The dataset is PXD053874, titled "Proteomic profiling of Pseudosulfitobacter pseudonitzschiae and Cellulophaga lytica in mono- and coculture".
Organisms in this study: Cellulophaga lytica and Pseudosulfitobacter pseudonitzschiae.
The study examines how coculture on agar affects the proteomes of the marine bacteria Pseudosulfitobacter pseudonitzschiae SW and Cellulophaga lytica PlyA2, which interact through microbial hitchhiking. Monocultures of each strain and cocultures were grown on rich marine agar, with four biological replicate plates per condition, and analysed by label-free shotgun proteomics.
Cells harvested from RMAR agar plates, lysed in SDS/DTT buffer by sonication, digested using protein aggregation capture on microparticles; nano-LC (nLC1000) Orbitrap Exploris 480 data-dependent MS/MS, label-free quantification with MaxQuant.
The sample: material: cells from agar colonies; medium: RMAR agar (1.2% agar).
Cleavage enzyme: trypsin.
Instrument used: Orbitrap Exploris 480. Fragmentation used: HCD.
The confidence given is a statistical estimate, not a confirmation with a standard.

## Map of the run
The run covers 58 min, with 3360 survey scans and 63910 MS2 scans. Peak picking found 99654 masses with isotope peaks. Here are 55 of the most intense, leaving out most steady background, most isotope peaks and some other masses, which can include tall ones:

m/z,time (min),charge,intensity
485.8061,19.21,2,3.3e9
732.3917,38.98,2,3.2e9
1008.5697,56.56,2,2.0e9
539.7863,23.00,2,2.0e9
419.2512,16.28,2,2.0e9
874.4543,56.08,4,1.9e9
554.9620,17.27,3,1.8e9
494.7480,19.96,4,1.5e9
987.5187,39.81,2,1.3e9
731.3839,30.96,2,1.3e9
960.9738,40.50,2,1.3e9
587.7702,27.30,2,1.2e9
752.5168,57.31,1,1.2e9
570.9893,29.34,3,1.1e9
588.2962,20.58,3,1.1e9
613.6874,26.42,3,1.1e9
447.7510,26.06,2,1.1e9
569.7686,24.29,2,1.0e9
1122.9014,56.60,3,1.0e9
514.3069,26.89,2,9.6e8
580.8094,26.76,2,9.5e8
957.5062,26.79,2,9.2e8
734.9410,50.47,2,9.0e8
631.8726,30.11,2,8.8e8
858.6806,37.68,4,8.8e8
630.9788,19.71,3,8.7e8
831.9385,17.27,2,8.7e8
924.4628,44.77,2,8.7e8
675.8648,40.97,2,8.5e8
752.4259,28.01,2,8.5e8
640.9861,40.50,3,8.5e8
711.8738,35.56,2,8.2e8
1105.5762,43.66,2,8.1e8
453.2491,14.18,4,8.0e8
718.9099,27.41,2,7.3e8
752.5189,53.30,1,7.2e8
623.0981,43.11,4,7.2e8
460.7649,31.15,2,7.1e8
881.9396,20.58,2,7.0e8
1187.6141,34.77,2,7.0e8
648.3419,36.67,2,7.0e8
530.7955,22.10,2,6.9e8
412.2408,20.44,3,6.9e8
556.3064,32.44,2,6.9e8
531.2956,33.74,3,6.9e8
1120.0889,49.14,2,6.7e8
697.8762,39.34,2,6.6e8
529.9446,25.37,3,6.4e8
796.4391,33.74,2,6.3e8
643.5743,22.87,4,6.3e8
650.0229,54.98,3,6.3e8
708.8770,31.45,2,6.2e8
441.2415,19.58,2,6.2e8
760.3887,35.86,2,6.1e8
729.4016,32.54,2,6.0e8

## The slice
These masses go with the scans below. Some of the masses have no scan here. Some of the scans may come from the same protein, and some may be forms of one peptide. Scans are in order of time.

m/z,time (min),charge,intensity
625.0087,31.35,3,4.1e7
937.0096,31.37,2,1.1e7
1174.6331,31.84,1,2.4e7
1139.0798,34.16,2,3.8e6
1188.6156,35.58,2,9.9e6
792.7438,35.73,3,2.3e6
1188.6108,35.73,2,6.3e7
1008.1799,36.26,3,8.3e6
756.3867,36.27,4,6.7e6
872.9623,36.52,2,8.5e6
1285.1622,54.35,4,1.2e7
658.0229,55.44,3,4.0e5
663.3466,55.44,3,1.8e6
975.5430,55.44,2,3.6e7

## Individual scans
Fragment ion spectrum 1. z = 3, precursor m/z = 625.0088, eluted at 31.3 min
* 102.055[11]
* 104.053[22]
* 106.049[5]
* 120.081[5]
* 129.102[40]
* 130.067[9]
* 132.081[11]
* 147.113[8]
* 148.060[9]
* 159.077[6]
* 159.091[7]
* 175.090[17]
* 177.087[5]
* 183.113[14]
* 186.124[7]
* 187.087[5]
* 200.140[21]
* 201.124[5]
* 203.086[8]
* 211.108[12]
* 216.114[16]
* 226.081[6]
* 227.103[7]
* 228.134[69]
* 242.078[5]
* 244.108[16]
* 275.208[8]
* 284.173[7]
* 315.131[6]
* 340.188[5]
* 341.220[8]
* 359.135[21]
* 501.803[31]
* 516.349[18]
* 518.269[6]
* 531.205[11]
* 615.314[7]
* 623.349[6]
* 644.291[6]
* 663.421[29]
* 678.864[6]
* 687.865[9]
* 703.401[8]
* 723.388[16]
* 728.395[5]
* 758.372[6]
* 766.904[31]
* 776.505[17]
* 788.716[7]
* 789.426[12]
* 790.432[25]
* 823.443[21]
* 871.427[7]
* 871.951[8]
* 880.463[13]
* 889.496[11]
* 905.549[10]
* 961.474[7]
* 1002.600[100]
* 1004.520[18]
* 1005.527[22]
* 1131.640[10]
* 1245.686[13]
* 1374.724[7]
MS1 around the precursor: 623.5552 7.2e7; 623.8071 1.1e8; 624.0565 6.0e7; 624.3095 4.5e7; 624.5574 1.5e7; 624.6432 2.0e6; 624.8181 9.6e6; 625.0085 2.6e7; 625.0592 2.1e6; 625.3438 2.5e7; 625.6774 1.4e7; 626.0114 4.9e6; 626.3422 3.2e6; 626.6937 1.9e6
Match: INLSAENEPEIFGAIKK 99%
Peak assignments:
y_1: 147.113
y_2: 275.208
y_5: 516.349
y_6: 663.421
y_7: 776.505
y_8: 905.549
y_9: 1002.600
y_9²⁺: 501.803
y_10: 1131.640
y_11: 1245.686
y_11²⁺: 623.349
y_12: 1374.724
y_12²⁺: 687.865
y_13²⁺: 723.388
y_14²⁺: 766.904
y_15²⁺: 823.443
y_16²⁺: 880.463
b_2: 228.134
b_3: 341.220
b_8: 871.427
y_1-H2O: 129.102
y_12-H2O²⁺: 678.864
y_16-NH3²⁺: 871.951
b_2-NH3: 211.108
a_2: 200.140
int(SA): 159.077
int(LS-H2O): 183.113
int(LS): 201.124
int(EP): 227.103
int(AEN): 315.131
int(PEI): 340.188
int(PEIFGA): 615.314
imm(E): 102.055
imm(F): 120.081

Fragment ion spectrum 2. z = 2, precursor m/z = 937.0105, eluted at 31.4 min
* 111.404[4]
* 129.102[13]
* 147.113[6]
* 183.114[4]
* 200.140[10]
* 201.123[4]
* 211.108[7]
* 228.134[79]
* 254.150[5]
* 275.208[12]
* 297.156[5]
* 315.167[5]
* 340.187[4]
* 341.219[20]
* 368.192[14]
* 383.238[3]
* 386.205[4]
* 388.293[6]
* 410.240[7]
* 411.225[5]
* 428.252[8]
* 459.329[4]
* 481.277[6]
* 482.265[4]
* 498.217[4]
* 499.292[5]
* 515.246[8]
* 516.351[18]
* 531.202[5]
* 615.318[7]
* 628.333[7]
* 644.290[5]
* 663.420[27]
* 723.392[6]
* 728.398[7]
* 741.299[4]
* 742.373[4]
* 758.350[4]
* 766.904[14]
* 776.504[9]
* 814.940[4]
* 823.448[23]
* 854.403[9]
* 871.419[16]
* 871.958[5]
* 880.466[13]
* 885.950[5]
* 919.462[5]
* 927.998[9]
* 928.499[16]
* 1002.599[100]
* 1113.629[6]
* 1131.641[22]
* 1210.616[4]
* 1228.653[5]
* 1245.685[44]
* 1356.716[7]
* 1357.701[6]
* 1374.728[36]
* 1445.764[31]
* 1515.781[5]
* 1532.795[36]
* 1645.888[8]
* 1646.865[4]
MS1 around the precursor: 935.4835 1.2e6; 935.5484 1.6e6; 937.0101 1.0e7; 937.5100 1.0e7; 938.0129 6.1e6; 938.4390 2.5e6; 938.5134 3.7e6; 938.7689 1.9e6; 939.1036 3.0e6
Same neutral mass as scan 1, in a different charge state and at about the same time. The peaks in common include that scan's y_9, y_10, y_11, y_12, y_13²⁺, y_14²⁺, y_15²⁺ and y_16²⁺.
Match: INLSAENEPEIFGAIKK 99%
Peak assignments:
y_1: 147.113
y_2: 275.208
y_3: 388.293
y_4: 459.329
y_5: 516.351
y_6: 663.420
y_7: 776.504
y_9: 1002.599
y_10: 1131.641
y_11: 1245.685
y_12: 1374.728
y_13: 1445.764
y_13²⁺: 723.392
y_14: 1532.795
y_14²⁺: 766.904
y_15: 1645.888
y_15²⁺: 823.448
y_16²⁺: 880.466
b_2: 228.134
b_3: 341.219
b_4: 428.252
b_5: 499.292
b_6: 628.333
b_7: 742.373
b_8: 871.419
y_1-H2O: 129.102
y_10-H2O: 1113.629
y_11-NH3: 1228.653
y_12-H2O: 1356.716
y_12-NH3: 1357.701
y_14-NH3: 1515.781
y_16-NH3²⁺: 871.958
b_2-NH3: 211.108
b_4-H2O: 410.240
b_4-NH3: 411.225
b_5-H2O: 481.277
b_5-NH3: 482.265
a_2: 200.140
p-H2O²⁺: 927.998
p-NH3²⁺: 928.499
int(LS-H2O): 183.114
int(LS): 201.123
int(NLS-H2O): 297.156
int(NLS): 315.167
int(PEI): 340.187
int(NLSA): 386.205
int(PEIFGA): 615.318

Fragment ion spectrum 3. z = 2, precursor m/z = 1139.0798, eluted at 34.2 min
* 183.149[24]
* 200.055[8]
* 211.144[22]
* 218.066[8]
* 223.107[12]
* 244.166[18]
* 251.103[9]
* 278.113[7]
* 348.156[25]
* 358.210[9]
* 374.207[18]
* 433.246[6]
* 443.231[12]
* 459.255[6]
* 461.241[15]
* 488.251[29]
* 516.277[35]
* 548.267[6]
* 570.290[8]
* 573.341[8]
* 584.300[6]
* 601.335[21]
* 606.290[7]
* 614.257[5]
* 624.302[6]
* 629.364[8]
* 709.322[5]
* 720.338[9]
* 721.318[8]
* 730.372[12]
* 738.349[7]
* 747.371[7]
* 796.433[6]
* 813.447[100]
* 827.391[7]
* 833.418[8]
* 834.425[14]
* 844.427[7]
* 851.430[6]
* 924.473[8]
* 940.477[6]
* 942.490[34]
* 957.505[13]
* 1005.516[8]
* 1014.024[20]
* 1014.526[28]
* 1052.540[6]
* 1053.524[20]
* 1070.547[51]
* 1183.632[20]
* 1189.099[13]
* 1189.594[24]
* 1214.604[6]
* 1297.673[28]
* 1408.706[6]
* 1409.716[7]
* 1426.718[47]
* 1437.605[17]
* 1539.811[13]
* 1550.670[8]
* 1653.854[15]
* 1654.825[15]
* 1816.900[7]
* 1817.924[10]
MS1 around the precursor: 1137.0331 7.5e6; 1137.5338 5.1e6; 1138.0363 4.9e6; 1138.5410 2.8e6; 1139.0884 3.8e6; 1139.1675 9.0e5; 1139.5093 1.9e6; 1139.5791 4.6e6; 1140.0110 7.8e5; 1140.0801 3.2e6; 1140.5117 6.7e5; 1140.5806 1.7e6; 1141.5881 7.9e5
Match: SYPIYNIENIQEPSIGTNPK 99%
Peak assignments:
y_2: 244.166
y_3: 358.210
y_4: 459.255
y_5: 516.277
y_6: 629.364
y_8: 813.447
y_9: 942.490
y_10: 1070.547
y_11: 1183.632
y_12: 1297.673
y_13: 1426.718
y_14: 1539.811
y_15: 1653.854
y_16: 1816.900
y_18²⁺: 1014.024
b_2: 251.103
b_3: 348.156
b_4: 461.241
b_5: 624.302
b_6: 738.349
b_7: 851.430
y_9-H2O: 924.473
y_10-H2O: 1052.540
y_10-NH3: 1053.524
y_13-H2O: 1408.706
y_18-NH3²⁺: 1005.516
b_4-H2O: 443.231
b_5-H2O: 606.290
b_6-H2O: 720.338
b_6-NH3: 721.318
b_7-H2O: 833.418
b_10-H2O: 1189.594
a_2: 223.107
a_4: 433.246
int(PI-CO): 183.149
int(PI): 211.144
int(YN): 278.113
int(YPI): 374.207
int(PIYN): 488.251
int(PSIGTN): 570.290
int(PIYNI): 601.335
y_18²⁺ 13C: 1014.526
y_13-H2O 13C: 1409.716

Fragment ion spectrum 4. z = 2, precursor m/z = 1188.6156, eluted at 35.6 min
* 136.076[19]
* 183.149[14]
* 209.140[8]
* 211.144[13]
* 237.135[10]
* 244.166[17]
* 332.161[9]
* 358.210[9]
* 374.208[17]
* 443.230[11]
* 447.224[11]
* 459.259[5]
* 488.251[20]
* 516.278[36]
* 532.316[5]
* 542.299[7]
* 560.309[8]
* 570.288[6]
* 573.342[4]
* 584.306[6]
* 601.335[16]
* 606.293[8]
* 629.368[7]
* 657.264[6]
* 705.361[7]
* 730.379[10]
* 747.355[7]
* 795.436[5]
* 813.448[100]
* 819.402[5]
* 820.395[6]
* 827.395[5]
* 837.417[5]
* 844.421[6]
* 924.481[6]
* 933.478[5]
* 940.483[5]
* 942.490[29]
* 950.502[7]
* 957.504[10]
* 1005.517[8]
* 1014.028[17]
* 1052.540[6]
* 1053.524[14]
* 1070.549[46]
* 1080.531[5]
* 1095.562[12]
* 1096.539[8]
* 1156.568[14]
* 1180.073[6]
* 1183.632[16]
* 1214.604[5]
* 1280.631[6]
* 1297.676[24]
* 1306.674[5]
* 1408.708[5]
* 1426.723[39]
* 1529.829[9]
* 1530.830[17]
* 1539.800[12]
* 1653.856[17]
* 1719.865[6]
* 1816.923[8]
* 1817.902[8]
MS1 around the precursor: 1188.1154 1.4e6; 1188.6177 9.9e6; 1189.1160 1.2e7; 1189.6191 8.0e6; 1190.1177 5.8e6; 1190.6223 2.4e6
Compared with scan 3, the neutral mass is about 99.07 Da heavier. Shared peaks include that scan's y_10, y_11, y_12, y_13, y_14, y_15, y_16 and y_18²⁺. Shifted by that mass: scan 3's b_3 to 447.224 (b_4 here), b_4 to 560.309 (b_5 here), b_6 to 837.417 (b_7 here), b_7 to 950.502 (b_8 here).
Match: VSYPIYNIENIQEPSIGTNPK 99%
Peak assignments:
y_2: 244.166
y_3: 358.210
y_4: 459.259
y_5: 516.278
y_6: 629.368
y_8: 813.448
y_9: 942.490
y_10: 1070.549
y_11: 1183.632
y_12: 1297.676
y_13: 1426.723
y_14: 1539.800
y_15: 1653.856
y_16: 1816.923
y_18²⁺: 1014.028
y_19²⁺: 1095.562
b_4: 447.224
b_5: 560.309
b_7: 837.417
b_8: 950.502
b_11: 1306.674
y_8-H2O: 795.436
y_9-H2O: 924.481
y_10-H2O: 1052.540
y_10-NH3: 1053.524
y_13-H2O: 1408.708
y_18-NH3²⁺: 1005.517
b_3-H2O: 332.161
b_5-H2O: 542.299
b_6-H2O: 705.361
b_7-H2O: 819.402
b_7-NH3: 820.395
b_8-NH3: 933.478
a_5: 532.316
int(PI-CO): 183.149
int(PI): 211.144
int(YPI): 374.208
int(PIYN): 488.251
int(PSIGTN): 570.288
int(PIYNI): 601.335
int(PIYNIE): 730.379
imm(Y): 136.076

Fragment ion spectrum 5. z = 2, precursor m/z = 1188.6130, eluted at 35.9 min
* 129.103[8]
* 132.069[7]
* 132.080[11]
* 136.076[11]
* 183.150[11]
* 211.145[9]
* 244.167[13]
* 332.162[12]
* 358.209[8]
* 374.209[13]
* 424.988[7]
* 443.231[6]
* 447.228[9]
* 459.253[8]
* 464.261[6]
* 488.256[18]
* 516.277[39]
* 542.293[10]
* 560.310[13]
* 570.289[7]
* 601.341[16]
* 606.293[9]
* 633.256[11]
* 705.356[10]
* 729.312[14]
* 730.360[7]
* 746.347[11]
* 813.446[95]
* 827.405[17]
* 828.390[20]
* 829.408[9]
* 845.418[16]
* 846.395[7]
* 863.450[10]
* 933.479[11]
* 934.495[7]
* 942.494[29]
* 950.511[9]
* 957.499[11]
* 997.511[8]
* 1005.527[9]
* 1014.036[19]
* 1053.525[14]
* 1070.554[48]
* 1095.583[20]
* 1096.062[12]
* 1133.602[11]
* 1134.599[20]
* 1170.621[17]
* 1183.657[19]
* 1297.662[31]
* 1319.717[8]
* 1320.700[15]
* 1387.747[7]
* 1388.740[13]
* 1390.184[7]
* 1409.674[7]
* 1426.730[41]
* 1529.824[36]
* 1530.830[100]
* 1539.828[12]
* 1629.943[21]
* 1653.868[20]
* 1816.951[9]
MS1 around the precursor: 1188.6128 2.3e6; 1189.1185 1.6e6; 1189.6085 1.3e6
Same precursor as scan 4 and at about the same time. Shared peaks include that scan's y_11, y_12, y_13, y_14, y_15, y_16, y_18²⁺ and y_19²⁺.
Match: VSYPIYNIENIQEPSIGTNPK 99%
Peak assignments:
y_2: 244.167
y_3: 358.209
y_4: 459.253
y_5: 516.277
y_8: 813.446
y_9: 942.494
y_10: 1070.554
y_11: 1183.657
y_12: 1297.662
y_13: 1426.730
y_14: 1539.828
y_15: 1653.868
y_16: 1816.951
y_18²⁺: 1014.036
y_19²⁺: 1095.583
b_4: 447.228
b_5: 560.310
b_8: 950.511
y_1-H2O: 129.103
y_10-NH3: 1053.525
y_13-NH3: 1409.674
y_18-NH3²⁺: 1005.527
b_3-H2O: 332.162
b_5-H2O: 542.293
b_6-H2O: 705.356
b_8-NH3: 933.479
int(PI-CO): 183.150
int(PI): 211.145
int(YPI): 374.209
int(PIYN): 488.256
int(PSIGTN): 570.289
int(PIYNI): 601.341
imm(Y): 136.076

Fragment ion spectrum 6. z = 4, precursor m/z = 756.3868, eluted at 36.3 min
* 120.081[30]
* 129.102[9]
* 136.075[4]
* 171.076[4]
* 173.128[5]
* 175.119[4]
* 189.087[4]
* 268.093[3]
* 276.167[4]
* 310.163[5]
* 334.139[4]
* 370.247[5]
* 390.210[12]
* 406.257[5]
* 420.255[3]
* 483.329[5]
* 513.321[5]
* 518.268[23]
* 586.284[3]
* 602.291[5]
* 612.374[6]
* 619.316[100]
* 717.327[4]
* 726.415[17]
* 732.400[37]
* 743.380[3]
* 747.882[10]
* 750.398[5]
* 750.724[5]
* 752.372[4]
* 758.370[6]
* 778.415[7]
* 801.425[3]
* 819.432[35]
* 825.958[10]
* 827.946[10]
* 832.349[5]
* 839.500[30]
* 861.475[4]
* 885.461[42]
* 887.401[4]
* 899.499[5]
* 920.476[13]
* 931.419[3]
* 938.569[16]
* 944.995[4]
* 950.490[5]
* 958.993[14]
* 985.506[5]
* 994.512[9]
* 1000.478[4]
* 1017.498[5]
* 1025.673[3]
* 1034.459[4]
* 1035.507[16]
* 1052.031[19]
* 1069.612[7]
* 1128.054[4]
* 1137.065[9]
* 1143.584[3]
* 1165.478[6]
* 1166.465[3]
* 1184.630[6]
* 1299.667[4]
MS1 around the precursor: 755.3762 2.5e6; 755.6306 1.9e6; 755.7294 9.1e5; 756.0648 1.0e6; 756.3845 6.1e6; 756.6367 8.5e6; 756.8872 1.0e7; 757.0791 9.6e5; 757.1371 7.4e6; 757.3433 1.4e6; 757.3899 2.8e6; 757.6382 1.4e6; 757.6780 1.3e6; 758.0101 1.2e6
Match: KGAILENIVMDDKGAVDFADTSITQNTR 99%
Peak assignments:
y_1: 175.119
y_2: 276.167
y_3: 390.210
y_4: 518.268
y_5: 619.316
y_5²⁺: 310.163
y_6: 732.400
y_7: 819.432
y_8: 920.476
y_9: 1035.507
b_4: 370.247
b_5: 483.329
b_6: 612.374
b_7: 726.415
b_8: 839.500
b_8²⁺: 420.255
b_9: 938.569
b_10: 1069.612
b_11: 1184.630
b_12: 1299.667
b_15²⁺: 778.415
b_16²⁺: 827.946
b_17²⁺: 885.461
b_18²⁺: 958.993
b_19²⁺: 994.512
b_20²⁺: 1052.031
y_5-NH3: 602.291
y_7-H2O: 801.425
y_9-H2O: 1017.498
y_19-NH3²⁺: 1034.459
b_3-H2O²⁺: 120.081
b_18-NH3²⁺: 950.490
b_19-H2O²⁺: 985.506
b_22-H2O²⁺: 1137.065
int(TS-H2O): 171.076
int(TS): 189.087
int(DFA): 334.139

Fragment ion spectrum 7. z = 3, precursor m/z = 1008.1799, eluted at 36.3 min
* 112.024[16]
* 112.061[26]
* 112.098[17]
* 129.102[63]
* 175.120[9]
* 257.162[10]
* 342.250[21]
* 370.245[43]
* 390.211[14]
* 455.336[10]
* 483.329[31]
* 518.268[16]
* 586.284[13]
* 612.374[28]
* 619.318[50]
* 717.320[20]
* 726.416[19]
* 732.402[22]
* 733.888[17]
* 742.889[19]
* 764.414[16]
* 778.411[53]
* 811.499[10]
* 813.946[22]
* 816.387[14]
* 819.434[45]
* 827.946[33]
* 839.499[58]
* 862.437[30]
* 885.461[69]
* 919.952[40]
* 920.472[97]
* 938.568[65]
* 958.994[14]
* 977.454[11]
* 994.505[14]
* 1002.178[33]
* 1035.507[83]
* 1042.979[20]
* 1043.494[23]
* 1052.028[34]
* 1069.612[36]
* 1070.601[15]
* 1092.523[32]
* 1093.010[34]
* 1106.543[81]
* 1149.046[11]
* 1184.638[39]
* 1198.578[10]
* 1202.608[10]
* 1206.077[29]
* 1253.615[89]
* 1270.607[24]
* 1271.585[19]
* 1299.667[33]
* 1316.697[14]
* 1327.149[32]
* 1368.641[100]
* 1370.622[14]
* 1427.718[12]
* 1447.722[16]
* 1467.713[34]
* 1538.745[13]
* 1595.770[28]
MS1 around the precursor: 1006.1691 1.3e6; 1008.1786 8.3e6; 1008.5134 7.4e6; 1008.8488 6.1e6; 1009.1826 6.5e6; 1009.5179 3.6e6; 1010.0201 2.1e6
The same neutral mass as scan 6, in a different charge state and at about the same time. Shared peaks include that scan's y_1, y_3, y_4, y_5, y_6, y_7, y_8 and y_9.
Match: KGAILENIVMDDKGAVDFADTSITQNTR 99%
Peak assignments:
y_1: 175.120
y_3: 390.211
y_4: 518.268
y_5: 619.318
y_6: 732.402
y_7: 819.434
y_8: 920.472
y_9: 1035.507
y_10: 1106.543
y_11: 1253.615
y_12: 1368.641
y_13: 1467.713
y_14: 1538.745
y_15: 1595.770
y_16²⁺: 862.437
y_17²⁺: 919.952
y_18²⁺: 977.454
y_19²⁺: 1042.979
y_20²⁺: 1092.523
y_21²⁺: 1149.046
y_22²⁺: 1206.077
y_23²⁺: 1270.607
y_24²⁺: 1327.149
y_27²⁺: 1447.722
b_3: 257.162
b_4: 370.245
b_5: 483.329
b_6: 612.374
b_7: 726.416
b_8: 839.499
b_9: 938.568
b_10: 1069.612
b_11: 1184.638
b_12: 1299.667
b_14²⁺: 742.889
b_15²⁺: 778.411
b_16²⁺: 827.946
b_17²⁺: 885.461
b_18²⁺: 958.994
b_19²⁺: 994.505
b_20²⁺: 1052.028
b_23²⁺: 1202.608
b_14-H2O²⁺: 733.888
a_4: 342.250
a_5: 455.336
p-H2O³⁺: 1002.178

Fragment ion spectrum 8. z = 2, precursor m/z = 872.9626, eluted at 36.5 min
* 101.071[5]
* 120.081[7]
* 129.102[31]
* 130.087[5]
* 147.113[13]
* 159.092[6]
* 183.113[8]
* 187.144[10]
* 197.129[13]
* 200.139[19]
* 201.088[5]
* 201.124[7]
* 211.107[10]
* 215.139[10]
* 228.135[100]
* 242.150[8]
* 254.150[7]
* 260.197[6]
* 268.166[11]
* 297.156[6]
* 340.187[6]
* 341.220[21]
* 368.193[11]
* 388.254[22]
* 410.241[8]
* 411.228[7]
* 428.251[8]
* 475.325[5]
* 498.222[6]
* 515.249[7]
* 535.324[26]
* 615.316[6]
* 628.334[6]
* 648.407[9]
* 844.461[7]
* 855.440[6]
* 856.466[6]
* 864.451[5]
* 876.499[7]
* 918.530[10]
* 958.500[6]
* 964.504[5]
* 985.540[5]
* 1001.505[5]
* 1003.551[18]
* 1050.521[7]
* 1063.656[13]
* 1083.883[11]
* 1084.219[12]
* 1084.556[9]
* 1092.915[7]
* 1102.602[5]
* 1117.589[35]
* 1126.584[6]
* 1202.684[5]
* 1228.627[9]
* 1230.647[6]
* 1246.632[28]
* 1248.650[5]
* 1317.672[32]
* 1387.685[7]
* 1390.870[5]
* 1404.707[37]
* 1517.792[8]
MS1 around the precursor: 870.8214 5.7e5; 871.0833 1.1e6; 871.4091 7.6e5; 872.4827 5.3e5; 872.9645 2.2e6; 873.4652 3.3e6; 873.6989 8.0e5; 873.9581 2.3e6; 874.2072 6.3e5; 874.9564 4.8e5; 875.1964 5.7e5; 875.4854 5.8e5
Relative to scan 1, this peptide measures about 128.09 Da lighter. Recurring here: scan 1's b_2, b_3 and y_1. Moved by the same mass: that scan's y_5 to 388.254 (y_4 here), y_6 to 535.324 (y_5 here), y_7 to 648.407 (y_6 here), y_10 to 1003.551 (y_9 here), y_11 to 1117.589 (y_10 here).
Match: INLSAENEPEIFGAIK 99%
Peak assignments:
y_1: 147.113
y_2: 260.197
y_4: 388.254
y_5: 535.324
y_6: 648.407
y_9: 1003.551
y_10: 1117.589
y_11: 1246.632
y_12: 1317.672
y_13: 1404.707
y_14: 1517.792
b_2: 228.135
b_3: 341.220
b_4: 428.251
b_6: 628.334
y_1-H2O: 129.102
y_1-NH3: 130.087
y_9-H2O: 985.540
y_11-H2O: 1228.627
y_13-NH3: 1387.685
b_2-NH3: 211.107
b_4-H2O: 410.241
b_4-NH3: 411.228
a_2: 200.139
p-NH3²⁺: 864.451
int(LS-H2O): 183.113
int(AE): 201.088
int(LS): 201.124
int(GAI): 242.150
int(PEI): 340.187
int(PEIFGA): 615.316
imm(F): 120.081

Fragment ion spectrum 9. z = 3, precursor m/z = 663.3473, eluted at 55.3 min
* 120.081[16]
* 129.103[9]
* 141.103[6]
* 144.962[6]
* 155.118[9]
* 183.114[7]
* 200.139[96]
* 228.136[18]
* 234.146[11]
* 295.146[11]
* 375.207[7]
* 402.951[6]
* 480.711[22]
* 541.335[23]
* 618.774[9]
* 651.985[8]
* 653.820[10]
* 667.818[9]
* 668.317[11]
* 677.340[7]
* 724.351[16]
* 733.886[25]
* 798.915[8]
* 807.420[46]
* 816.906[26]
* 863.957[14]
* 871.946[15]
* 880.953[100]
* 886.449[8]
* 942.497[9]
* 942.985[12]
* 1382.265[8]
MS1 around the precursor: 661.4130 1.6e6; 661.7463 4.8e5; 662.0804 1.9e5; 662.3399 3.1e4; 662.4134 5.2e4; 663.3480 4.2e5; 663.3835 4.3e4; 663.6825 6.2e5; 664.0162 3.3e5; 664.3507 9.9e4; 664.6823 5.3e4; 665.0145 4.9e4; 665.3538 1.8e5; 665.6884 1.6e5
Match: NIFFLTADAFGVLPPISK with a calcium ion in place of two protons (+37.947 Da); the site is not settled 40%; alternatively none of these 60%
Peak assignments:
y_2: 234.146
y_5: 541.335
y_13²⁺: 677.340
y_14²⁺: 733.886
y_15²⁺: 807.420
y_16²⁺: 880.953
b_2: 228.136
b_3: 375.207
y_1-H2O: 129.103
y_15-NH3²⁺: 798.915
y_16-H2O²⁺: 871.946
a_2: 200.139
int(FF): 295.146
imm(F): 120.081

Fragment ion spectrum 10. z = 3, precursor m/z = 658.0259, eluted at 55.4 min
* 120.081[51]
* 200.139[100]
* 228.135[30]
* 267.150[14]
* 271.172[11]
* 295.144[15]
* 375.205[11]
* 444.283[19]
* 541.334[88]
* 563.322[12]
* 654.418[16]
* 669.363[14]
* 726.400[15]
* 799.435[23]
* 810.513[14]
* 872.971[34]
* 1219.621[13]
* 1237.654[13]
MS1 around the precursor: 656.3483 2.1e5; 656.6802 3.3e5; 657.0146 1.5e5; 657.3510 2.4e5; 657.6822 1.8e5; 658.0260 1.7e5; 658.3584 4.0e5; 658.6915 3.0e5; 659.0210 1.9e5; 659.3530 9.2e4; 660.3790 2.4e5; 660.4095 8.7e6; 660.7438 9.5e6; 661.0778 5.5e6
Match: NIFFLTADAFGVLPPISK plus a sodium ion in place of a proton (+21.982 Da), site not determined 40%; alternatively none of these 60%
Peak assignments:
y_4: 444.283
y_5: 541.334
y_5²⁺: 271.172
y_6: 654.418
y_8: 810.513
y_13²⁺: 669.363
y_15²⁺: 799.435
y_16²⁺: 872.971
b_2: 228.135
b_3: 375.205
y_12-NH3: 1219.621
a_2: 200.139
int(FF-CO): 267.150
int(FF): 295.144
imm(F): 120.081

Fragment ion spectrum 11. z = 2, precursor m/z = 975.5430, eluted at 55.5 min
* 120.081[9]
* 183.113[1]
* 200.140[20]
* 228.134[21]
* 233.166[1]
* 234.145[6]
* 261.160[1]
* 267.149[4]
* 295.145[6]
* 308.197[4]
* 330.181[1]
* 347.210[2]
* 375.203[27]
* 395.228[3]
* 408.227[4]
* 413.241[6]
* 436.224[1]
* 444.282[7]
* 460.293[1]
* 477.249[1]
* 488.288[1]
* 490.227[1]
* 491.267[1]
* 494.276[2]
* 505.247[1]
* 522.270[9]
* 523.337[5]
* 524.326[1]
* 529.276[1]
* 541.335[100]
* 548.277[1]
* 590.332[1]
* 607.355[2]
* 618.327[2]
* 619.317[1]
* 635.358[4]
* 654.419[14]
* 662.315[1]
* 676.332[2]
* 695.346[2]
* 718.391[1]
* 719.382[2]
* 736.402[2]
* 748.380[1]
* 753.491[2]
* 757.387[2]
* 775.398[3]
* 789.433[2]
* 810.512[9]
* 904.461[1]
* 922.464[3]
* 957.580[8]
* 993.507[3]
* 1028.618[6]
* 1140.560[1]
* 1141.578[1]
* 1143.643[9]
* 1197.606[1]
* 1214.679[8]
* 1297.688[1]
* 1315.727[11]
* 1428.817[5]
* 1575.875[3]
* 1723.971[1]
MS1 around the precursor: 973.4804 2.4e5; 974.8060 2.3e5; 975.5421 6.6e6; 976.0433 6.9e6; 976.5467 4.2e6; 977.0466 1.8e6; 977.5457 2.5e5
Match: NIFFLTADAFGVLPPISK 99%
Peak assignments:
y_2: 234.145
y_4: 444.282
y_5: 541.335
y_6: 654.419
y_7: 753.491
y_8: 810.512
y_9: 957.580
y_10: 1028.618
y_11: 1143.643
y_12: 1214.679
y_13: 1315.727
y_14: 1428.817
y_15: 1575.875
b_2: 228.134
b_3: 375.203
b_4: 522.270
b_5: 635.358
b_6: 736.402
b_8: 922.464
b_9: 993.507
b_10: 1140.560
b_11: 1197.606
b_4-NH3: 505.247
b_5-NH3: 618.327
b_6-H2O: 718.391
b_6-NH3: 719.382
b_7-H2O: 789.433
b_8-H2O: 904.461
a_2: 200.140
a_3: 347.210
a_4: 494.276
int(IF-CO): 233.166
int(IF): 261.160
int(FF-CO): 267.149
int(FF): 295.145
int(LPP): 308.197
int(PPIS): 395.228
int(IFF): 408.227
imm(F): 120.081

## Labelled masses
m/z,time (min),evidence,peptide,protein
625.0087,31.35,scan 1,INLSAENEPEIFGAIKK,pckA
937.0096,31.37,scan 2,INLSAENEPEIFGAIKK,pckA
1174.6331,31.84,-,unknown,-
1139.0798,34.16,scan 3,SYPIYNIENIQEPSIGTNPK,pckA
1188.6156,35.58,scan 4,VSYPIYNIENIQEPSIGTNPK,pckA
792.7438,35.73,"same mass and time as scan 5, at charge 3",VSYPIYNIENIQEPSIGTNPK,pckA
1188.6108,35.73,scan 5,VSYPIYNIENIQEPSIGTNPK,pckA
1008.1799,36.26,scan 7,KGAILENIVMDDKGAVDFADTSITQNTR,pckA
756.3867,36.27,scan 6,KGAILENIVMDDKGAVDFADTSITQNTR,pckA
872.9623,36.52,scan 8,INLSAENEPEIFGAIK,pckA
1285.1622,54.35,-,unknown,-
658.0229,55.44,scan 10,NIFFLTADAFGVLPPISK with a sodium ion in place of a proton (+21.982 Da); the site is not settled (only a guess),"pckA, if the peptide is right"
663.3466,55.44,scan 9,NIFFLTADAFGVLPPISK with a calcium ion in place of two protons (+37.947 Da) (unlocalised) (only a guess),"pckA, if the peptide is right"
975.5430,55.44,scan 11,NIFFLTADAFGVLPPISK,pckA

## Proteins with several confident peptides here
- Scans 1, 2, 3, 4, 5, 6, 7, 8 and 11: 6 peptides of Phosphoenolpyruvate carboxykinase (ATP) (pckA, F0RDJ9). These scans cover residues 280-362 of its 538 residues. Scans 9 and 10 may belong here too.